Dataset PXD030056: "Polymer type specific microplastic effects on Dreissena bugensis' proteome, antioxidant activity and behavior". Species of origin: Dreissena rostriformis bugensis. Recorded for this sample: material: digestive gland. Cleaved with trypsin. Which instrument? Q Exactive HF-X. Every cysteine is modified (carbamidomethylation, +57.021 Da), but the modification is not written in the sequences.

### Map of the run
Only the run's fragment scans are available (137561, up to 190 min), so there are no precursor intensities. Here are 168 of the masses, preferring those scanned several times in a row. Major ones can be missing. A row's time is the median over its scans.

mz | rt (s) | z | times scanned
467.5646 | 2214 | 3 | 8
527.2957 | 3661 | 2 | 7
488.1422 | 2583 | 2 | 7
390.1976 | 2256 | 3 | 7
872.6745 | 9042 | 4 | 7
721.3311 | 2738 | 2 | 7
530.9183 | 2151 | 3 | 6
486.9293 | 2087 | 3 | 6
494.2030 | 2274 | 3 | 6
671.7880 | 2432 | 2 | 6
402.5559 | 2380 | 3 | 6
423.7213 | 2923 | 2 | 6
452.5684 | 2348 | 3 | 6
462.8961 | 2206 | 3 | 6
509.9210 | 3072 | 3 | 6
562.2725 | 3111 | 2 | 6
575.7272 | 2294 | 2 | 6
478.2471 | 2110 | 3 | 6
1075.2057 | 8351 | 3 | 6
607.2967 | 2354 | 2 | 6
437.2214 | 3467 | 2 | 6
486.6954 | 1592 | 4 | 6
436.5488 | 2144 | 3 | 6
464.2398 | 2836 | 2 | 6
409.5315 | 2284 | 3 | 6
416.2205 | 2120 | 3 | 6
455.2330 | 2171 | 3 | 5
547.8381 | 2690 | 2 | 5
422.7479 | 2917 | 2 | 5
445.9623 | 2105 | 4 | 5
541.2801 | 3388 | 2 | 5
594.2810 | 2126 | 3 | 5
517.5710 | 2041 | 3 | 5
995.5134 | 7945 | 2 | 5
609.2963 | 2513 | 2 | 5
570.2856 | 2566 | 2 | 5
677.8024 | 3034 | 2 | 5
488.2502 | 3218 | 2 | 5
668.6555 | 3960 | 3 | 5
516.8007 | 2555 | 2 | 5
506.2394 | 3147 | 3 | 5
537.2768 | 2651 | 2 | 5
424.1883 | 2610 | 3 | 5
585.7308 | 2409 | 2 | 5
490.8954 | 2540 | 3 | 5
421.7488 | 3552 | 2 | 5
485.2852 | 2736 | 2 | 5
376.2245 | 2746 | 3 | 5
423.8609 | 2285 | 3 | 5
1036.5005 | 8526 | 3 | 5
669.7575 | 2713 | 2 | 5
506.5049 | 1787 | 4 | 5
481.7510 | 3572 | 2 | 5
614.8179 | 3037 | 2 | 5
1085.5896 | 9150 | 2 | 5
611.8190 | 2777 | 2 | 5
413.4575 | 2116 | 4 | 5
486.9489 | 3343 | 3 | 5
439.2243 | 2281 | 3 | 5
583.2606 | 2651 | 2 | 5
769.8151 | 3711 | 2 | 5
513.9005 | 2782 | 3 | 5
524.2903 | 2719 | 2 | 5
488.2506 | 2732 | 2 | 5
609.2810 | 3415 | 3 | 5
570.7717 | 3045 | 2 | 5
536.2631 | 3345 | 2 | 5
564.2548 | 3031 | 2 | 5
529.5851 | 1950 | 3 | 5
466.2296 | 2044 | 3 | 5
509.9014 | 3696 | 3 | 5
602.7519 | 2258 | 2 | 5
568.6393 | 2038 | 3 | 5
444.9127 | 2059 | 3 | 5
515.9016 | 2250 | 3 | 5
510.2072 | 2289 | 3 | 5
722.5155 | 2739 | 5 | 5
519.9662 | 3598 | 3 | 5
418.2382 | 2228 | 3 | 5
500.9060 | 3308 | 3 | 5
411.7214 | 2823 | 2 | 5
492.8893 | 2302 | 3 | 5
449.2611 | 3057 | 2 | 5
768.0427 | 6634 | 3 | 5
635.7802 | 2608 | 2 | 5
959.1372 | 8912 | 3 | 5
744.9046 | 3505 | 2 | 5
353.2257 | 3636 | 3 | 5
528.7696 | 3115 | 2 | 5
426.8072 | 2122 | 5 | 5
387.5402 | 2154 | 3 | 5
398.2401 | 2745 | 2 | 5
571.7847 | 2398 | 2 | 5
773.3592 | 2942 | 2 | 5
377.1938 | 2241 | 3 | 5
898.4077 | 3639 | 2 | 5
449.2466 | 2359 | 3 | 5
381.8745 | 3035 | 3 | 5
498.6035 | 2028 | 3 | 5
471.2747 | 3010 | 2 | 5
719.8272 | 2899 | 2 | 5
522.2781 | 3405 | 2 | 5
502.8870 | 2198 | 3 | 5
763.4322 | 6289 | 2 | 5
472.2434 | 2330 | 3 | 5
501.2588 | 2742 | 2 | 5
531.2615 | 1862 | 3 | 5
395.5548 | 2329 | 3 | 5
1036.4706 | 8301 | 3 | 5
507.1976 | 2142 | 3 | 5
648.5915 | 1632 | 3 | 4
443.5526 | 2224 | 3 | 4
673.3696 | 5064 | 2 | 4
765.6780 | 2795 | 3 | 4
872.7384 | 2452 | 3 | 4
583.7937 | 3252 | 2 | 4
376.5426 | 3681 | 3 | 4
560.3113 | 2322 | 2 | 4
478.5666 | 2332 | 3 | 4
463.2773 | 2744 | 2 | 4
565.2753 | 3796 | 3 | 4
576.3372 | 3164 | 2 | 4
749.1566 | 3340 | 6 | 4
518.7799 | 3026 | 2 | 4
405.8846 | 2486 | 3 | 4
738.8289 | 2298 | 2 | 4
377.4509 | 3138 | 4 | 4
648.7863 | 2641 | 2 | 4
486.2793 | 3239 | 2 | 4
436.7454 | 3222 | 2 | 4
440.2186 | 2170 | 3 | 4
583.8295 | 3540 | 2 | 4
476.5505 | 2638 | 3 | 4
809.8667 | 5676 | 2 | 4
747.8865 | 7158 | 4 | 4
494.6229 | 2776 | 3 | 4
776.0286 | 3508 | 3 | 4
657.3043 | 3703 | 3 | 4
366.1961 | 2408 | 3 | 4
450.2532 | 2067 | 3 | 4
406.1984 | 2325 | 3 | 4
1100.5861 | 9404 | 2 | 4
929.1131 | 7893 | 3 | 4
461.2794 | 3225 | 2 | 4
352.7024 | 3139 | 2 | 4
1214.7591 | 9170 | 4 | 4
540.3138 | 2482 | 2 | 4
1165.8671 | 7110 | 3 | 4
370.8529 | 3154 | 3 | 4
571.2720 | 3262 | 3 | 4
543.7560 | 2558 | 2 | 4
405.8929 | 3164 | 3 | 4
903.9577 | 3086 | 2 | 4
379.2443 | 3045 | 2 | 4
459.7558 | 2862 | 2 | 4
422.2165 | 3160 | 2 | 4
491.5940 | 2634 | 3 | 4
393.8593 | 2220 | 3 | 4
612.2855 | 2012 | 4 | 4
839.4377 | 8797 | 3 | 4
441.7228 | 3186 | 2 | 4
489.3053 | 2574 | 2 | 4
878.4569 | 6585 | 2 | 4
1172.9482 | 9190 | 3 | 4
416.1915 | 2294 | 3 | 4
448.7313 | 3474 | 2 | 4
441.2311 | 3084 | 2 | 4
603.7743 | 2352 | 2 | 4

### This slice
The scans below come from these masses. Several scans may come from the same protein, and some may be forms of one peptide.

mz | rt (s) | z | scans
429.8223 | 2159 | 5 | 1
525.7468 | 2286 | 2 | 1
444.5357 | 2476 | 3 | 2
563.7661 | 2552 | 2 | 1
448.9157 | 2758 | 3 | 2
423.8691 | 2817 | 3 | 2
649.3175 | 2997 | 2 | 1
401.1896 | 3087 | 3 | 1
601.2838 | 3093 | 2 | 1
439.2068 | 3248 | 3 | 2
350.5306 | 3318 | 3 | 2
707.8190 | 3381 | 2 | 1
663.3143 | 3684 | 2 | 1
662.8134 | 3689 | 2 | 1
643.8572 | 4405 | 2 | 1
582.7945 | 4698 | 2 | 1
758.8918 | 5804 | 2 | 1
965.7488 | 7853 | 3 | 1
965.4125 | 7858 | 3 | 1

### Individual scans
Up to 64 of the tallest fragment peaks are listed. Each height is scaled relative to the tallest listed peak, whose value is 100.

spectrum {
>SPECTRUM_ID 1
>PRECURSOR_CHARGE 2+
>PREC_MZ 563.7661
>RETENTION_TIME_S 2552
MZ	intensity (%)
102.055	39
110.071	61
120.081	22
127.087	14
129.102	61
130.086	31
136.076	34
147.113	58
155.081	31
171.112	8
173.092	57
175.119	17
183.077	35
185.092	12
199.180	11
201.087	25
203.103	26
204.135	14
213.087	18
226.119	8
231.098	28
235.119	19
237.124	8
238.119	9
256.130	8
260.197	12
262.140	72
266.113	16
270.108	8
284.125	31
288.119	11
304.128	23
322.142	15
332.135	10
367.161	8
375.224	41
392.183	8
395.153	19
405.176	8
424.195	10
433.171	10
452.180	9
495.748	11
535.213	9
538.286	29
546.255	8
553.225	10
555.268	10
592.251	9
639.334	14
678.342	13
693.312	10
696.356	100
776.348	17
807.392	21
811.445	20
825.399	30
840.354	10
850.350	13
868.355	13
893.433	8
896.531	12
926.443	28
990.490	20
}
Ion assignments:
  147.113 y1 +K
  262.140 y2 +D
  375.224 y3 +I
  538.286 y4 +Y
  639.334 y5 +T
  696.356 y6 +G
  825.399 y7 +E
  926.443 y8 +T
  201.087 b2 +EA
  129.102 y1-H2O
  130.086 y1-NH3
  678.342 y6-H2O
  807.392 y7-H2O
  183.077 b2-H2O
  284.125 b3-H2O
  102.055 a1
  173.092 a2
  203.103 int TE-CO
  213.087 int TE-H2O
  231.098 int TE
  270.108 int TEG-H2O
  288.119 int TEG
  304.128 int GTY-H2O
  322.142 int GTY
  392.183 int YID
  136.076 Y immonium
Possible sequences:
1) EATEGTYIDK, probability 0.99
From: Small ribosomal subunit protein uS17 (DPMN_011404, A0A9D4S2G2, Dreissena polymorpha)

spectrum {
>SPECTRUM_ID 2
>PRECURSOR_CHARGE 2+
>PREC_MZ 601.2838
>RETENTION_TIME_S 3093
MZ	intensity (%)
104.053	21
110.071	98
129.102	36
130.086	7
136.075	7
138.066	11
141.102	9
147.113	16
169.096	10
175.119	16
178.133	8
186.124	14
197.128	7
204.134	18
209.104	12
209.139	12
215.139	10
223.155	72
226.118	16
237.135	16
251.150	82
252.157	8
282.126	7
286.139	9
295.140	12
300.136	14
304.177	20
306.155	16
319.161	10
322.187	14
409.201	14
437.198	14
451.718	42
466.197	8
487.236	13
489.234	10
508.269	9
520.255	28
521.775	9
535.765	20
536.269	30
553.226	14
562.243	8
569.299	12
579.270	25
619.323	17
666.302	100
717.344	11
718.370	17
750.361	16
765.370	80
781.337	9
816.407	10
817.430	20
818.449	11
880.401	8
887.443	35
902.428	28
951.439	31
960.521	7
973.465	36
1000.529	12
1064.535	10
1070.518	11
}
Ion assignments:
  175.119 y1 +R
  322.187 y2 +F
  579.270 y4 +PC
  666.302 y5 +S
  765.370 y6 +V
  902.428 y7 +H
  451.718 y7²⁺
  973.465 y8 +A
  487.236 y8²⁺
  1070.518 y9 +P
  535.765 y9²⁺
  300.136 b3 +MPA
  437.198 b4 +H
  536.269 b5 +V
  304.177 y2-H2O
  562.243 y4-NH3
  282.126 b3-H2O
  409.201 a4
  508.269 a5
  141.102 int PA-CO
  169.096 int PA
  209.104 int AH
  209.139 int HV-CO
  237.135 int HV
  306.155 int PAH
  104.053 M immonium
  110.071 H immonium
Possible sequences:
1) MPAHVSPCFR, probability 0.99
From: Small ribosomal subunit protein uS17 (DPMN_011404, A0A9D4S2G2, Dreissena polymorpha)

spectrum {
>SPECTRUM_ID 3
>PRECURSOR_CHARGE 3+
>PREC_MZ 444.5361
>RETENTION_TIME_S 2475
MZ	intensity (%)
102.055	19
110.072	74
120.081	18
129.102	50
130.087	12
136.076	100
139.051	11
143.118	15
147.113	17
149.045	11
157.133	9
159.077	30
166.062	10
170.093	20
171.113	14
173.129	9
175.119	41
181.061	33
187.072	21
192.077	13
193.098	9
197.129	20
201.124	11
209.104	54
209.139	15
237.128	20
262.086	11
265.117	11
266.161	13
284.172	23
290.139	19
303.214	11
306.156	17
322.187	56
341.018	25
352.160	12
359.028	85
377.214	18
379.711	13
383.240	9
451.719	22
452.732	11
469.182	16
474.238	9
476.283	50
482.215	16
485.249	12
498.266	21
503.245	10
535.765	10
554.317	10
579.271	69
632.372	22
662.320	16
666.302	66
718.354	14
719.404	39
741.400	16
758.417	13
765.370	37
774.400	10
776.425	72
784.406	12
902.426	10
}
Relative to scan 2, this peptide measures about 130.03 Da heavier. The peaks in common include that scan's y1, y2, y4, y6, y7, y7²⁺ and y9²⁺. Moved by the same mass: that scan's b5 to 666.302 (b6 here).
Ion assignments:
  175.119 y1 +R
  322.187 y2 +F
  482.215 y3 +C
  579.271 y4 +P
  290.139 y4²⁺
  765.370 y6 +VS
  902.426 y7 +H
  451.719 y7²⁺
  535.765 y9²⁺ +PA
  262.086 b2 +NM[Oxidation]
  666.302 b6
  306.156 int PAH
  110.072 H immonium
  120.081 F immonium
Possible sequences:
1) NM[Oxidation]PAHVSPCFR, probability 0.99
From: Small ribosomal subunit protein uS17 (DPMN_011404, A0A9D4S2G2, Dreissena polymorpha)
Probably mixed in: AHLYEGYDVHK/3 at m/z 444.55, with y1 147.113, b2 209.104, y2 284.172, y3 383.240, b4 485.249, y4 498.266, y6 718.354

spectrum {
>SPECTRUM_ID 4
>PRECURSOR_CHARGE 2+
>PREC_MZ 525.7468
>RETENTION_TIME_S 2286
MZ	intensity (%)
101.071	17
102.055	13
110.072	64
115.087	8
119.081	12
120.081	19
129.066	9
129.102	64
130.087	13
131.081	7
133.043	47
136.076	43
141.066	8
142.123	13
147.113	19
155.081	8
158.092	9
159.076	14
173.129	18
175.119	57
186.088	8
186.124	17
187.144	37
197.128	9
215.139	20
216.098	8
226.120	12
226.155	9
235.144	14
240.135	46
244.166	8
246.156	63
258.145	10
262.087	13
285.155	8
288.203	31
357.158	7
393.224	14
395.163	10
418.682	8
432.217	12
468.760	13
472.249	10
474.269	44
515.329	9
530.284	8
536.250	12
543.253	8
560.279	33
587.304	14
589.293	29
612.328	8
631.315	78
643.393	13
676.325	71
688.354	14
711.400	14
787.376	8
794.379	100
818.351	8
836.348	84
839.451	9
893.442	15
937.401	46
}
Ion assignments:
  175.119 y1 +R
  288.203 y2 +I
  474.269 y4 +GE
  589.293 y5 +D
  676.325 y6 +S
  836.348 y7 +C
  418.682 y7²⁺
  937.401 y8 +T
  215.139 b2 +IT
  158.092 y1-NH3
  818.351 y7-H2O
  197.128 b2-H2O
  357.158 b3-H2O
  187.144 a2
  102.055 E immonium
  133.043 C(cam) immonium
Possible sequences:
1) ITCSDGEIR, probability 0.99
From: Uncharacterized protein (DPMN_005617, A0A9D4MQQ3, Dreissena polymorpha)

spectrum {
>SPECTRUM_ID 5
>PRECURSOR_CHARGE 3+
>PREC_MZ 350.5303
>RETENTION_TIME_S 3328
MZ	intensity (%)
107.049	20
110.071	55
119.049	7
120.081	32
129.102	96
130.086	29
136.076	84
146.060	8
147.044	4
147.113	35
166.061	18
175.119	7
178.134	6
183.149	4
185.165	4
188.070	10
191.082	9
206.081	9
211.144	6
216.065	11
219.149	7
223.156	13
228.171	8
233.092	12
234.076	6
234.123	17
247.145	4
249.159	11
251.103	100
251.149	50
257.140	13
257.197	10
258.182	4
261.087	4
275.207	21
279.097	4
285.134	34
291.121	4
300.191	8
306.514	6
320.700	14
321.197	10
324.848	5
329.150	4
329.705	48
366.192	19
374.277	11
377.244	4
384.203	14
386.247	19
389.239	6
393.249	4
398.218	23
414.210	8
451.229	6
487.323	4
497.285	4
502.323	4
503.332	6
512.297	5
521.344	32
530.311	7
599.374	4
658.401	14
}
Ion assignments:
  147.113 y1 +K
  275.207 y2 +K
  374.277 y3 +V
  521.344 y4 +F
  658.401 y5 +H
  329.705 y5²⁺
  386.247 y6²⁺ +L
  279.097 b2 +DY
  129.102 y1-H2O
  130.086 y1-NH3
  257.197 y2-H2O
  258.182 y2-NH3
  503.332 y4-H2O
  261.087 b2-H2O
  251.103 a2
  219.149 int FV-CO
  223.156 int LH-CO
  228.171 int VK
  247.145 int FV
  251.149 int LH
  257.140 int HF-CO
  285.134 int HF
  384.203 int HFV
  398.218 int LHF
  414.210 int YLH
  497.285 int LHFV
  512.297 int HFVK
  110.071 H immonium
  120.081 F immonium
  136.076 Y immonium
Possible sequences:
1) DYLHFVKK, probability 0.99
From: Small ribosomal subunit protein uS17 (DPMN_011404, A0A9D4S2G2, Dreissena polymorpha)

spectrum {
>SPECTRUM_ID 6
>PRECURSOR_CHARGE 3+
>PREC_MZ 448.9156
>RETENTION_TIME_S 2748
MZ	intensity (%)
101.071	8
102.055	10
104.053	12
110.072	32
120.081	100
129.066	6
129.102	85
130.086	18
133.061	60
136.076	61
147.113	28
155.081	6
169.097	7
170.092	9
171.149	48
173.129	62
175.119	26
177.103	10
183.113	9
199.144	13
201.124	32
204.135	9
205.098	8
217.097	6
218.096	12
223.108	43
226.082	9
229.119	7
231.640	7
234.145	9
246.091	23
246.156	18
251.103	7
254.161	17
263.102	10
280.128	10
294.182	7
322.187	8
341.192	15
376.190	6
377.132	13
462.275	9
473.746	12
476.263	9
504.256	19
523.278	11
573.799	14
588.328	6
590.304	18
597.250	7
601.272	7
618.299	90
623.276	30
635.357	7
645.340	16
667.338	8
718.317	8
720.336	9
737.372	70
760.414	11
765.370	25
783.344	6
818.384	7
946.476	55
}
Ion assignments:
  147.113 y1 +K
  234.145 y2 +S
  760.414 y6
  946.476 y8 +GE
  473.746 y8²⁺
  523.278 y9²⁺ +V
  573.799 y10²⁺ +T
  199.144 b2 +VV
  129.102 y1-H2O
  130.086 y1-NH3
  171.149 a2
  102.055 E immonium
Possible sequences:
1) VVTVGECRPLSK, probability 0.99
From: Small ribosomal subunit protein uS17 (DPMN_011404, A0A9D4S2G2, Dreissena polymorpha)

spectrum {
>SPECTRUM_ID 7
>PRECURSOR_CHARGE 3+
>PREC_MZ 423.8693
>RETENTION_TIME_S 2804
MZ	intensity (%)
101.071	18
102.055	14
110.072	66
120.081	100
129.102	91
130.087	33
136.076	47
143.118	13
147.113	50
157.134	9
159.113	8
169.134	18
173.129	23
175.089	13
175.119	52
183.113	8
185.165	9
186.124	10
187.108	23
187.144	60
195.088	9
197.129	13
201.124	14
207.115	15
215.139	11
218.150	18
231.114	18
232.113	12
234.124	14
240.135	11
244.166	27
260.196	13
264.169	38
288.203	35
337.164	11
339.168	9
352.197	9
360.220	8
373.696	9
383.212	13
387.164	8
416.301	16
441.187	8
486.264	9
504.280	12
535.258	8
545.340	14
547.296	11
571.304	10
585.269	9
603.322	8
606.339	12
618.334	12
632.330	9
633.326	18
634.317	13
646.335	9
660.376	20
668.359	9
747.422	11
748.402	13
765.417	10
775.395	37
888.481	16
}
Ion assignments: nothing assigned
Possible sequences: unidentified

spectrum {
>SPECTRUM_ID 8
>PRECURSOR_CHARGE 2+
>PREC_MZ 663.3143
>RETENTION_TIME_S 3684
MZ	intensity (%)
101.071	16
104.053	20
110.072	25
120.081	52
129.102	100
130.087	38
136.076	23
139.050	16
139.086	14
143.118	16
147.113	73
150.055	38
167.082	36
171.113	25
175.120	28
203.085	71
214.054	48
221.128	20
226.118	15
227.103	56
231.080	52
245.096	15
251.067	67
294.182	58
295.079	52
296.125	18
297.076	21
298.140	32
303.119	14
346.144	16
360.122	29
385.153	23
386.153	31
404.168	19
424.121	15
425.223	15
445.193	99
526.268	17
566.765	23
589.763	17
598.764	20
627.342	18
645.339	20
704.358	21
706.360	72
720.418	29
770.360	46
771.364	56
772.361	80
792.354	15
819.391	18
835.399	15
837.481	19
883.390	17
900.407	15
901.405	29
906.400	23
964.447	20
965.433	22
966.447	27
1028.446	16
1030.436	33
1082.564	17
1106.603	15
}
Ion assignments:
  147.113 y1 +K
  792.354 y7
  906.400 y8 +N
  171.113 b2 +VA
  129.102 y1-H2O
  130.087 y1-NH3
  445.193 y8-NH3²⁺
  143.118 a2
  120.081 F immonium
Possible sequences:
1) VATFNDCVEAAK picked at isotope +1, probability 0.70
From: Dolichol-phosphate mannosyltransferase subunit 3 (DPMN_060513, A0A9D4C637, Dreissena polymorpha), if the peptide is right

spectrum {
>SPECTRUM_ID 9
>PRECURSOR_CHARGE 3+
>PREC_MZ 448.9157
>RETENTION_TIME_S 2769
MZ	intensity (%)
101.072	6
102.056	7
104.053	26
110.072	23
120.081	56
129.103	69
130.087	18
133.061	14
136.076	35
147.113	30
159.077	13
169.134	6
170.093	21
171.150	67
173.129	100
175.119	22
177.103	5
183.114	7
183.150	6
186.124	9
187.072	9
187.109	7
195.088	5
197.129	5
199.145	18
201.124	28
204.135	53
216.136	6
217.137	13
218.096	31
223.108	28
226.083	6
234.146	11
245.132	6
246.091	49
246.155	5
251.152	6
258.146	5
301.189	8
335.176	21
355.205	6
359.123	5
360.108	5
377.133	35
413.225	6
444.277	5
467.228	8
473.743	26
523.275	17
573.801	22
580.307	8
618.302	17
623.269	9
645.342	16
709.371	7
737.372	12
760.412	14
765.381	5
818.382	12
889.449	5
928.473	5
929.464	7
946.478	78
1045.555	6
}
The same precursor as scan 6 and at about the same time. Shared peaks include that scan's b2, y1, y2, y6, y8, y8²⁺, y9²⁺ and y10²⁺.
Ion assignments:
  147.113 y1 +K
  234.146 y2 +S
  444.277 y4 +PL
  760.412 y6 +CR
  889.449 y7 +E
  946.478 y8 +G
  473.743 y8²⁺
  1045.555 y9 +V
  523.275 y9²⁺
  573.801 y10²⁺ +T
  199.145 b2 +VV
  129.103 y1-H2O
  130.087 y1-NH3
  216.136 y2-H2O
  928.473 y8-H2O
  929.464 y8-NH3
  171.150 a2
  258.146 int TVG
  102.056 E immonium
Possible sequences:
1) VVTVGECRPLSK, probability 0.99
From: Small ribosomal subunit protein uS17 (DPMN_011404, A0A9D4S2G2, Dreissena polymorpha)

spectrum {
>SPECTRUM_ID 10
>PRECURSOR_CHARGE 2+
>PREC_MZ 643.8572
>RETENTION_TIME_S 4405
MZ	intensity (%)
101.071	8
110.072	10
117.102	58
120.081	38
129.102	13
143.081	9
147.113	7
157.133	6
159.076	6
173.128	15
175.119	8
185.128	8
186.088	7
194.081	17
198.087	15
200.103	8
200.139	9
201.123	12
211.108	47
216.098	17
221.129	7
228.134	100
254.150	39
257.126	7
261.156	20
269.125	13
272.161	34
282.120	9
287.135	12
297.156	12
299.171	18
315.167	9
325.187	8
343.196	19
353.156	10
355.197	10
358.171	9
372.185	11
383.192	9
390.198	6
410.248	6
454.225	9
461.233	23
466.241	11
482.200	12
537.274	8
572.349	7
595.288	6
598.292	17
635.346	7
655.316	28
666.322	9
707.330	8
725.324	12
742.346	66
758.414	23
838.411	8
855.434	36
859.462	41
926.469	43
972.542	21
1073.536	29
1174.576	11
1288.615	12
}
Ion assignments:
  175.119 y1 +R
  572.349 y5
  758.414 y7 +GE
  859.462 y8 +T
  972.542 y9 +I
  216.098 b2 +QS
  315.167 b3 +V
  198.087 b2-H2O
  297.156 b3-H2O
  101.071 a1
  635.346 parent-NH3²⁺
Possible sequences:
1) QSVITGEVNIAR, probability 0.99
From: Aminoacyl tRNA synthase complex-interacting multifunctional protein 2 (DPMN_160499, A0A9D4ERC1, Dreissena polymorpha)
Probably mixed in: VQASLAANTFAISGHAENK/3 at m/z 643.66, with y1 147.113, b2 228.134, y2 261.156, b3 299.171, y3 390.198, y4 461.233, y5 598.292, y6 655.316, y7 742.346, y8 855.434, y9 926.469, y10 1073.536, y11 1174.576

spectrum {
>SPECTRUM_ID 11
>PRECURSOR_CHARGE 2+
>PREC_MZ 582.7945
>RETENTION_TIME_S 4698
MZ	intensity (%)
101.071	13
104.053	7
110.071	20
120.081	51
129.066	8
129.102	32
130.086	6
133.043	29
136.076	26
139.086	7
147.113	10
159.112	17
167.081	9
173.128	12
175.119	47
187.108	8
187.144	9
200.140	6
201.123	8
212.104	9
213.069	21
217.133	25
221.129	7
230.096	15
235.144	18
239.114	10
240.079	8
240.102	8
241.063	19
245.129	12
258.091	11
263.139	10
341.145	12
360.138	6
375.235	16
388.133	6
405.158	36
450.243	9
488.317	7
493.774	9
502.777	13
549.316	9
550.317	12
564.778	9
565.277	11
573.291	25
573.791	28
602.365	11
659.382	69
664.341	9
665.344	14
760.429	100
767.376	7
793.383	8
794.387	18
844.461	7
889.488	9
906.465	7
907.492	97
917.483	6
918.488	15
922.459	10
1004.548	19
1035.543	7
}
Ion assignments: nothing assigned
Possible sequences: not identified

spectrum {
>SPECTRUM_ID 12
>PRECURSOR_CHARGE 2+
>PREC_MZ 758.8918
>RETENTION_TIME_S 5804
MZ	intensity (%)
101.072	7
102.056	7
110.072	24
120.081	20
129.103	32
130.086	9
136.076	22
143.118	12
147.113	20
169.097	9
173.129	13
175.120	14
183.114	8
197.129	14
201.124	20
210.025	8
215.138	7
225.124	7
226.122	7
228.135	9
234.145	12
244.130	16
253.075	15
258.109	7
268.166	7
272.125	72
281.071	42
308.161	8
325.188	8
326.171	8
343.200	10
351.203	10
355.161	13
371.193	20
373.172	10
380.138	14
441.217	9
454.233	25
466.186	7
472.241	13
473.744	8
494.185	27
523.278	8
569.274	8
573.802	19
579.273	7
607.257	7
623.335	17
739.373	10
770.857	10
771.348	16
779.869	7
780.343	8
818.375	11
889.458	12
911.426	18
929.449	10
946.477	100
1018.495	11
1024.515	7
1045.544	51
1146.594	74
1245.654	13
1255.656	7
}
Compared with scan 9, the neutral mass is about 172.04 Da heavier. The peaks in common include scan 9's y1, y2, y7, y8, y8²⁺, y9, y9²⁺ and y10²⁺. Shifted by that mass: scan 9's b2 to 371.193 (b4 here).
Ion assignments:
  147.113 y1 +K
  234.145 y2 +S
  889.458 y7
  946.477 y8 +G
  473.744 y8²⁺
  1045.544 y9 +V
  523.278 y9²⁺
  1146.594 y10 +T
  573.802 y10²⁺
  1245.654 y11 +V
  623.335 y11²⁺
  272.125 b3 +GDV
  371.193 b4 +V
  472.241 b5 +T
  129.103 y1-H2O
  130.086 y1-NH3
  929.449 y8-NH3
  454.233 b5-H2O
  244.130 a3
  343.200 a4
  173.129 int VT-CO
  183.114 int VT-H2O
  201.124 int VT
  102.056 E immonium
Possible sequences:
1) GDVVTVGECRPLSK, probability 0.99
From: Small ribosomal subunit protein uS17 (DPMN_011404, A0A9D4S2G2, Dreissena polymorpha)

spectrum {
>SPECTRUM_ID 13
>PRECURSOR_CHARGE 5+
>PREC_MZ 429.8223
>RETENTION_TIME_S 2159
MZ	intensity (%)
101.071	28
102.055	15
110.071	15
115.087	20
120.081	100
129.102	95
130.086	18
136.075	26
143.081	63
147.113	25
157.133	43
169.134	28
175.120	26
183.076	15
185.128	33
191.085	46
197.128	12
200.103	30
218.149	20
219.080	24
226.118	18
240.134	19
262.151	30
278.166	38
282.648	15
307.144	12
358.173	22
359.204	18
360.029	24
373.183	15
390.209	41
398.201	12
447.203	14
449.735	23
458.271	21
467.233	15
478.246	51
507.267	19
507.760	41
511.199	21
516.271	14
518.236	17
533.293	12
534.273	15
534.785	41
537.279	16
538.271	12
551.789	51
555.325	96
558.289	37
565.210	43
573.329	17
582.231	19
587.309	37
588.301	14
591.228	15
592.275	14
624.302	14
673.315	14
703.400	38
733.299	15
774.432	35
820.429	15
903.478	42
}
Ion assignments: nothing assigned
Possible sequences: unassigned

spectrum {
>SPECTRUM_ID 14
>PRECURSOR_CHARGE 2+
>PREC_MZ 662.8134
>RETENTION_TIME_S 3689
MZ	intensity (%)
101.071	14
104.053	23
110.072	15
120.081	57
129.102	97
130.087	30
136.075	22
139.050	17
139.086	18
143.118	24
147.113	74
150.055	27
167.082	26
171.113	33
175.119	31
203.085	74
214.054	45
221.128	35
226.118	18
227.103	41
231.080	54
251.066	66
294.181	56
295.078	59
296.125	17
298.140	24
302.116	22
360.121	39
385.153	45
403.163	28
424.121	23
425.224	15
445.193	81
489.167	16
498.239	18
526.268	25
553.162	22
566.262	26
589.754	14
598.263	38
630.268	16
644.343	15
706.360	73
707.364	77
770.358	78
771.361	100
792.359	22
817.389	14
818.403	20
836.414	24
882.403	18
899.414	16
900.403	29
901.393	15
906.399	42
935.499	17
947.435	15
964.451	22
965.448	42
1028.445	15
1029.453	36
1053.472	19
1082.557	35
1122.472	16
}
Ion assignments:
  147.113 y1 +K
  792.359 y7
  906.399 y8 +N
  1053.472 y9 +F
  171.113 b2 +VA
  129.102 y1-H2O
  130.087 y1-NH3
  445.193 y8-NH3²⁺
  143.118 a2
  120.081 F immonium
Possible sequences:
1) VATFNDCVEAAK, probability 0.90
From: Dolichol-phosphate mannosyltransferase subunit 3 (DPMN_060513, A0A9D4C637, Dreissena polymorpha)

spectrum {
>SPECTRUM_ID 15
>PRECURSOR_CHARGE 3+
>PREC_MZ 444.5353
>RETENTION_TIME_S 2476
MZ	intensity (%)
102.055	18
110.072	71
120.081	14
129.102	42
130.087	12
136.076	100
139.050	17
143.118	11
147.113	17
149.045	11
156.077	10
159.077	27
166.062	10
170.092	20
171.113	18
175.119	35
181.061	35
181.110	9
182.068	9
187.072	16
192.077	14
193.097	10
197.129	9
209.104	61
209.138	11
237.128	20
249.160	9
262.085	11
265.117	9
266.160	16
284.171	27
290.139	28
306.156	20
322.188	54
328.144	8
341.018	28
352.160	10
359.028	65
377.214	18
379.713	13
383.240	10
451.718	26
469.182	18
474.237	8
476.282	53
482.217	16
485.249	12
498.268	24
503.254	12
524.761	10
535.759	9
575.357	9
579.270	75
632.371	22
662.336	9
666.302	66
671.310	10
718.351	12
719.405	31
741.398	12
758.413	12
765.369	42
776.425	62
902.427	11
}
Same precursor as scan 3 and at about the same time. The peaks in common include that scan's y2, y3, y4, y4²⁺, y6, y7, y7²⁺ and y9²⁺.
Ion assignments:
  175.119 y1 +R
  322.188 y2 +F
  482.217 y3 +C
  579.270 y4 +P
  290.139 y4²⁺
  765.369 y6 +VS
  902.427 y7 +H
  451.718 y7²⁺
  535.759 y9²⁺ +PA
  262.085 b2 +NM[Oxidation]
  666.302 b6
  306.156 int PAH
  110.072 H immonium
  120.081 F immonium
Possible sequences:
1) NM[Oxidation]PAHVSPCFR, probability 0.99
From: Small ribosomal subunit protein uS17 (DPMN_011404, A0A9D4S2G2, Dreissena polymorpha)
Probably mixed in: AHLYEGYDVHK/3 at m/z 444.55, with y1 147.113, b2 209.104, y2 284.171, y3 383.240, b4 485.249, y4 498.268, b6 671.310, y6 718.351

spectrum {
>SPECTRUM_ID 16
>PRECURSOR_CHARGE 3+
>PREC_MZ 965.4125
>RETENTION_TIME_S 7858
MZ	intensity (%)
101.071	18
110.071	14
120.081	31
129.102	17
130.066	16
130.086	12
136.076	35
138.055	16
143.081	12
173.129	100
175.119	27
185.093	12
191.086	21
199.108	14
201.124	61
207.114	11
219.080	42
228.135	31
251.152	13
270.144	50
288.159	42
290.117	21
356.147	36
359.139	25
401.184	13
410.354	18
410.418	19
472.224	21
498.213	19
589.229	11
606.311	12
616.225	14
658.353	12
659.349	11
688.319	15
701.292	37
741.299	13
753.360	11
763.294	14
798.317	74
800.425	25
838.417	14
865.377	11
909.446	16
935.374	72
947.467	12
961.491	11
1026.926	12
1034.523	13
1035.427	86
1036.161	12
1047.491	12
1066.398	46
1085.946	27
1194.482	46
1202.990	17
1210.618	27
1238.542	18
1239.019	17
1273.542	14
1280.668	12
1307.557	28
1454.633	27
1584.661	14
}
Ion assignments:
  175.119 y1 +R
  498.213 y3 +YC
  741.299 y5 +NE
  798.317 y6 +G
  935.374 y7 +H
  1066.398 y8 +M
  1194.482 y9 +Q
  1307.557 y10 +L
  1454.633 y11 +F
  1035.427 y16²⁺
  1085.946 y17²⁺ +T
  1202.990 y19²⁺ +SF
  1238.542 y20²⁺ +A
  201.124 b2 +SI
  288.159 b3 +S
  589.229 y9-NH3²⁺
  1026.926 y16-NH3²⁺
  270.144 b3-H2O
  401.184 b4-H2O
  472.224 b5-H2O
  173.129 a2
  191.086 int SM-CO
  199.108 int TP
  219.080 int SM
  290.117 int SMA
  356.147 int PEE
  616.225 int PEEME
  763.294 int PEEMEF
  101.071 Q immonium
  110.071 H immonium
  120.081 F immonium
  136.076 Y immonium
Possible sequences:
1) SISMASFTPEEMEFLQMHGNEYCR, probability 0.99
From: Arf-GAP domain-containing protein (DPMN_132223, A0A9D4FVQ2, Dreissena polymorpha)

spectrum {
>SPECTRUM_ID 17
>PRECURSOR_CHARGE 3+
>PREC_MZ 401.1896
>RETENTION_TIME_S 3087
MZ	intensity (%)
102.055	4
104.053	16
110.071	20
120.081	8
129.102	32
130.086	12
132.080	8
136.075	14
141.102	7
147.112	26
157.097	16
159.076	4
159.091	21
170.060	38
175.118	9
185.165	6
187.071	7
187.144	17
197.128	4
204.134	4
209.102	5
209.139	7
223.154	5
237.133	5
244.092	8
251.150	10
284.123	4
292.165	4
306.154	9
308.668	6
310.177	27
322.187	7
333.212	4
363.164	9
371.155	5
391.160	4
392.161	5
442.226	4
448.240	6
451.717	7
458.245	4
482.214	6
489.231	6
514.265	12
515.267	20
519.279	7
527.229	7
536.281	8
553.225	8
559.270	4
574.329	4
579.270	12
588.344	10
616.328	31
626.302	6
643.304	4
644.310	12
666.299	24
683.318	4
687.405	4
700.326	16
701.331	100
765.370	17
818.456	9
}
The same neutral mass as scan 2, in a different charge state and at about the same time. The peaks in common include that scan's y1, y2, y4, y5, y6 and y7²⁺.
Ion assignments:
  175.118 y1 +R
  322.187 y2 +F
  482.214 y3 +C
  579.270 y4 +P
  666.299 y5 +S
  765.370 y6 +V
  451.717 y7²⁺ +H
  104.053 M immonium
  110.071 H immonium
  120.081 F immonium
Possible sequences:
1) MPAHVSPCFR, probability 0.98
From: Small ribosomal subunit protein uS17 (DPMN_011404, A0A9D4S2G2, Dreissena polymorpha)

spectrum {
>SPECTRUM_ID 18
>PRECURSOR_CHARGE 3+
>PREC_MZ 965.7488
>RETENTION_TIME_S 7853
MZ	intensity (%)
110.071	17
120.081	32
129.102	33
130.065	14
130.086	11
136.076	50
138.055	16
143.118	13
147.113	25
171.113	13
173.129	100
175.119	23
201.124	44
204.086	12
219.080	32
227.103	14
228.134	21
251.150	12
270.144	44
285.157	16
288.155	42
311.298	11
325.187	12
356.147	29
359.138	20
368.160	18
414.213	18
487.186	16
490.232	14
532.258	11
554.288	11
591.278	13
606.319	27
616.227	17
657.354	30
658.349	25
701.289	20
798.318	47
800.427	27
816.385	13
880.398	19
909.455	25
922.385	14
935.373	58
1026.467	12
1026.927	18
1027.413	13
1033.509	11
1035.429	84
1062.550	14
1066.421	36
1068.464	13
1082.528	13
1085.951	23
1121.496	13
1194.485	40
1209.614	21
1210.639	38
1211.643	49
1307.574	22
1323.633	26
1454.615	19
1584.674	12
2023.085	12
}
Ion assignments:
  175.119 y1 +R
  798.318 y6
  935.373 y7 +H
  1066.421 y8 +M
  1194.485 y9 +Q
  1307.574 y10 +L
  1454.615 y11 +F
  922.385 y14²⁺ +EME
  1035.429 y16²⁺ +PE
  1085.951 y17²⁺ +T
  201.124 b2 +SI
  288.155 b3 +S
  490.232 b5 +MA
  1026.927 y16-NH3²⁺
  270.144 b3-H2O
  1068.464 b19-H2O²⁺
  173.129 a2
  219.080 int SM
  227.103 int PE
  356.147 int PEE
  487.186 int PEEM
  616.227 int PEEME
  110.071 H immonium
  120.081 F immonium
  136.076 Y immonium
Possible sequences:
1) SISMASFTPEEMEFLQMHGNEYCR picked at isotope +1, probability 0.99
From: Arf-GAP domain-containing protein (DPMN_132223, A0A9D4FVQ2, Dreissena polymorpha)

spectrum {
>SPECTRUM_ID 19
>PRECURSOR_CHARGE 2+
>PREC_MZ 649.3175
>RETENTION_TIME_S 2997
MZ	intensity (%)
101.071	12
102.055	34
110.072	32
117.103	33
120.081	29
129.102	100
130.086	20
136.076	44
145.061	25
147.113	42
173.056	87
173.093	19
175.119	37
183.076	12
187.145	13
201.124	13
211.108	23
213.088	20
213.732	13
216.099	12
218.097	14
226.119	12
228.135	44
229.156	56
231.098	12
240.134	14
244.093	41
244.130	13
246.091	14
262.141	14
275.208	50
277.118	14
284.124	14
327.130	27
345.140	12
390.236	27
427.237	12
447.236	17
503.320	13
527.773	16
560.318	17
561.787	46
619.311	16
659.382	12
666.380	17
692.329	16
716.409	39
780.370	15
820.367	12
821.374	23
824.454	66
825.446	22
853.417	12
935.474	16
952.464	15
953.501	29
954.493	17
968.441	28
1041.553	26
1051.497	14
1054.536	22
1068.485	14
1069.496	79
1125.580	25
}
Ion assignments:
  147.113 y1 +K
  275.208 y2 +K
  390.236 y3 +D
  503.320 y4 +I
  666.380 y5 +Y
  824.454 y7 +GT
  953.501 y8 +E
  1054.536 y9 +T
  527.773 y9²⁺
  1125.580 y10 +A
  173.056 b1 +[Carbamyl]-E
  244.093 b2 +A
  345.140 b3 +T
  129.102 y1-H2O
  130.086 y1-NH3
  935.474 y8-H2O
  327.130 b3-H2O
  145.061 a1
  216.099 a2
  102.055 E immonium
  136.076 Y immonium
Possible sequences:
1) [Carbamyl]-EATEGTYIDKK, probability 0.90
From: Small ribosomal subunit protein uS17 (DPMN_011404, A0A9D4S2G2, Dreissena polymorpha)

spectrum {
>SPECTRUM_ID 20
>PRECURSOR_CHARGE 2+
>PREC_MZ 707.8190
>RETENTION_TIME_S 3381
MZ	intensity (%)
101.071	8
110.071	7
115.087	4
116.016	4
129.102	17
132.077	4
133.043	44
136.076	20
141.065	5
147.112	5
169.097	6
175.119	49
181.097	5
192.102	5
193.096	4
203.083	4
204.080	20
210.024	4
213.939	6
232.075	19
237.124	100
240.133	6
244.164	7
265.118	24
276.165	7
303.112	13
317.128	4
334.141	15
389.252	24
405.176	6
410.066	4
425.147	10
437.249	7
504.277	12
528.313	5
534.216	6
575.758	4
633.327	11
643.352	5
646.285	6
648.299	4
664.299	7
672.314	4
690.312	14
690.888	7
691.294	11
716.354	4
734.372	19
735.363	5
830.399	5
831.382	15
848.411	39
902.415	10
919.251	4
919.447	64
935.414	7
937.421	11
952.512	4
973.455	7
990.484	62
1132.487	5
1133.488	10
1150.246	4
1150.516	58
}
Ion assignments:
  175.119 y1 +R
  276.165 y2 +T
  389.252 y3 +L
  504.277 y4 +D
  633.327 y5 +E
  734.372 y6 +T
  848.411 y7 +N
  919.447 y8 +A
  990.484 y9 +A
  1150.516 y10 +C
  575.758 y10²⁺
  265.118 b2 +TY
  425.147 b3 +C
  716.354 y6-H2O
  830.399 y7-H2O
  831.382 y7-NH3
  902.415 y8-NH3
  973.455 y9-NH3
  1132.487 y10-H2O
  1133.488 y10-NH3
  648.299 y11-H2O²⁺
  237.124 a2
  204.080 int CA-CO
  232.075 int CA
  303.112 int CAA
  133.043 C(cam) immonium
  136.076 Y immonium
Possible sequences:
1) TYCAANTEDLTR, probability 0.99
From: Phospholipase ABHD3 (DPMN_064343, A0A9D4CCK6, Dreissena polymorpha)

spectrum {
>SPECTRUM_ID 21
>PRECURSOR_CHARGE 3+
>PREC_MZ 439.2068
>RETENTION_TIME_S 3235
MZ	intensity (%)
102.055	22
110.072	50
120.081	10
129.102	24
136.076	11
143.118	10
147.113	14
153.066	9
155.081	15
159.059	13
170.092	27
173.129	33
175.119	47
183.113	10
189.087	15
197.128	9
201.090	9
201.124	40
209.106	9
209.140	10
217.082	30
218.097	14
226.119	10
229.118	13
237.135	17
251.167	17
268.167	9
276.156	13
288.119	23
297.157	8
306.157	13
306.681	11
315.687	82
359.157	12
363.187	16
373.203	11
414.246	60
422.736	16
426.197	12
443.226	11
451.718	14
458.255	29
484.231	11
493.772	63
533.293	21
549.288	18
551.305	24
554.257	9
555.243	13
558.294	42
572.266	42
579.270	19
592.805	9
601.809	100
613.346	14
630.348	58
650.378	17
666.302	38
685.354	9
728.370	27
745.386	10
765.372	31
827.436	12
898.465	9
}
Against scan 15, the neutral mass is about 15.99 Da lighter. Shared peaks include scan 15's y1, y4, y6 and y7²⁺.
Ion assignments:
  175.119 y1 +R
  579.270 y4 +PCF
  666.302 y5 +S
  765.372 y6 +V
  451.718 y7²⁺ +H
  218.097 a2
  110.072 H immonium
  120.081 F immonium
Possible sequences:
1) NMPAHVSPCFR, probability 0.99
From: Small ribosomal subunit protein uS17 (DPMN_011404, A0A9D4S2G2, Dreissena polymorpha)

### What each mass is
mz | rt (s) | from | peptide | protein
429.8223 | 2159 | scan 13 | no label | -
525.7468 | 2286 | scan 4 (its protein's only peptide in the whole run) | ITCSDGEIR | Uncharacterized protein (A0A9D4MQQ3) (rests on one peptide)
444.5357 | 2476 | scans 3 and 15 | NM[Oxidation]PAHVSPCFR | Small ribosomal subunit protein uS17 (A0A9D4S2G2)
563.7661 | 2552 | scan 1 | EATEGTYIDK | Small ribosomal subunit protein uS17 (A0A9D4S2G2)
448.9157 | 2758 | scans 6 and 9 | VVTVGECRPLSK | Small ribosomal subunit protein uS17 (A0A9D4S2G2)
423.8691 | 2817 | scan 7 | no label | -
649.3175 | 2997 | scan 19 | [Carbamyl]-EATEGTYIDKK | Small ribosomal subunit protein uS17 (A0A9D4S2G2)
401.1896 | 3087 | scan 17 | MPAHVSPCFR | Small ribosomal subunit protein uS17 (A0A9D4S2G2)
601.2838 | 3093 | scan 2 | MPAHVSPCFR | Small ribosomal subunit protein uS17 (A0A9D4S2G2)
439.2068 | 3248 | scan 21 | NMPAHVSPCFR | Small ribosomal subunit protein uS17 (A0A9D4S2G2)
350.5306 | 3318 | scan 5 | DYLHFVKK | Small ribosomal subunit protein uS17 (A0A9D4S2G2)
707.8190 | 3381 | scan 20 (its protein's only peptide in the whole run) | TYCAANTEDLTR | Phospholipase ABHD3 (A0A9D4CCK6) (rests on one peptide)
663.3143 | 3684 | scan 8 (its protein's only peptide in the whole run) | VATFNDCVEAAK picked at isotope +1 (uncertain) | Dolichol-phosphate mannosyltransferase subunit 3 (A0A9D4C637), if the peptide is right (rests on one peptide)
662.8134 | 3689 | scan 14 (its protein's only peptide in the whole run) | VATFNDCVEAAK | Dolichol-phosphate mannosyltransferase subunit 3 (A0A9D4C637) (rests on one peptide)
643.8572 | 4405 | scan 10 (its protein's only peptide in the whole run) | QSVITGEVNIAR | Aminoacyl tRNA synthase complex-interacting multifunctional protein 2 (A0A9D4ERC1) (rests on one peptide)
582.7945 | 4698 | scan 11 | no label | -
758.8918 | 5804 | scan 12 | GDVVTVGECRPLSK | Small ribosomal subunit protein uS17 (A0A9D4S2G2)
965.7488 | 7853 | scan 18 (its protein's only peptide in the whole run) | SISMASFTPEEMEFLQMHGNEYCR picked at isotope +1 | Arf-GAP domain-containing protein (A0A9D4FVQ2) (rests on one peptide)
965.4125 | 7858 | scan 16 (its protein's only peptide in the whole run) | SISMASFTPEEMEFLQMHGNEYCR | Arf-GAP domain-containing protein (A0A9D4FVQ2) (rests on one peptide)

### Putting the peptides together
- Scans 1, 2, 3, 5, 6, 9, 12, 15, 17, 19 and 21: 7 peptides of Small ribosomal subunit protein uS17 (DPMN_011404, A0A9D4S2G2, Dreissena polymorpha). These scans cover residues 60-70, 102-109, 119-129 and 134-147 of its 169 residues.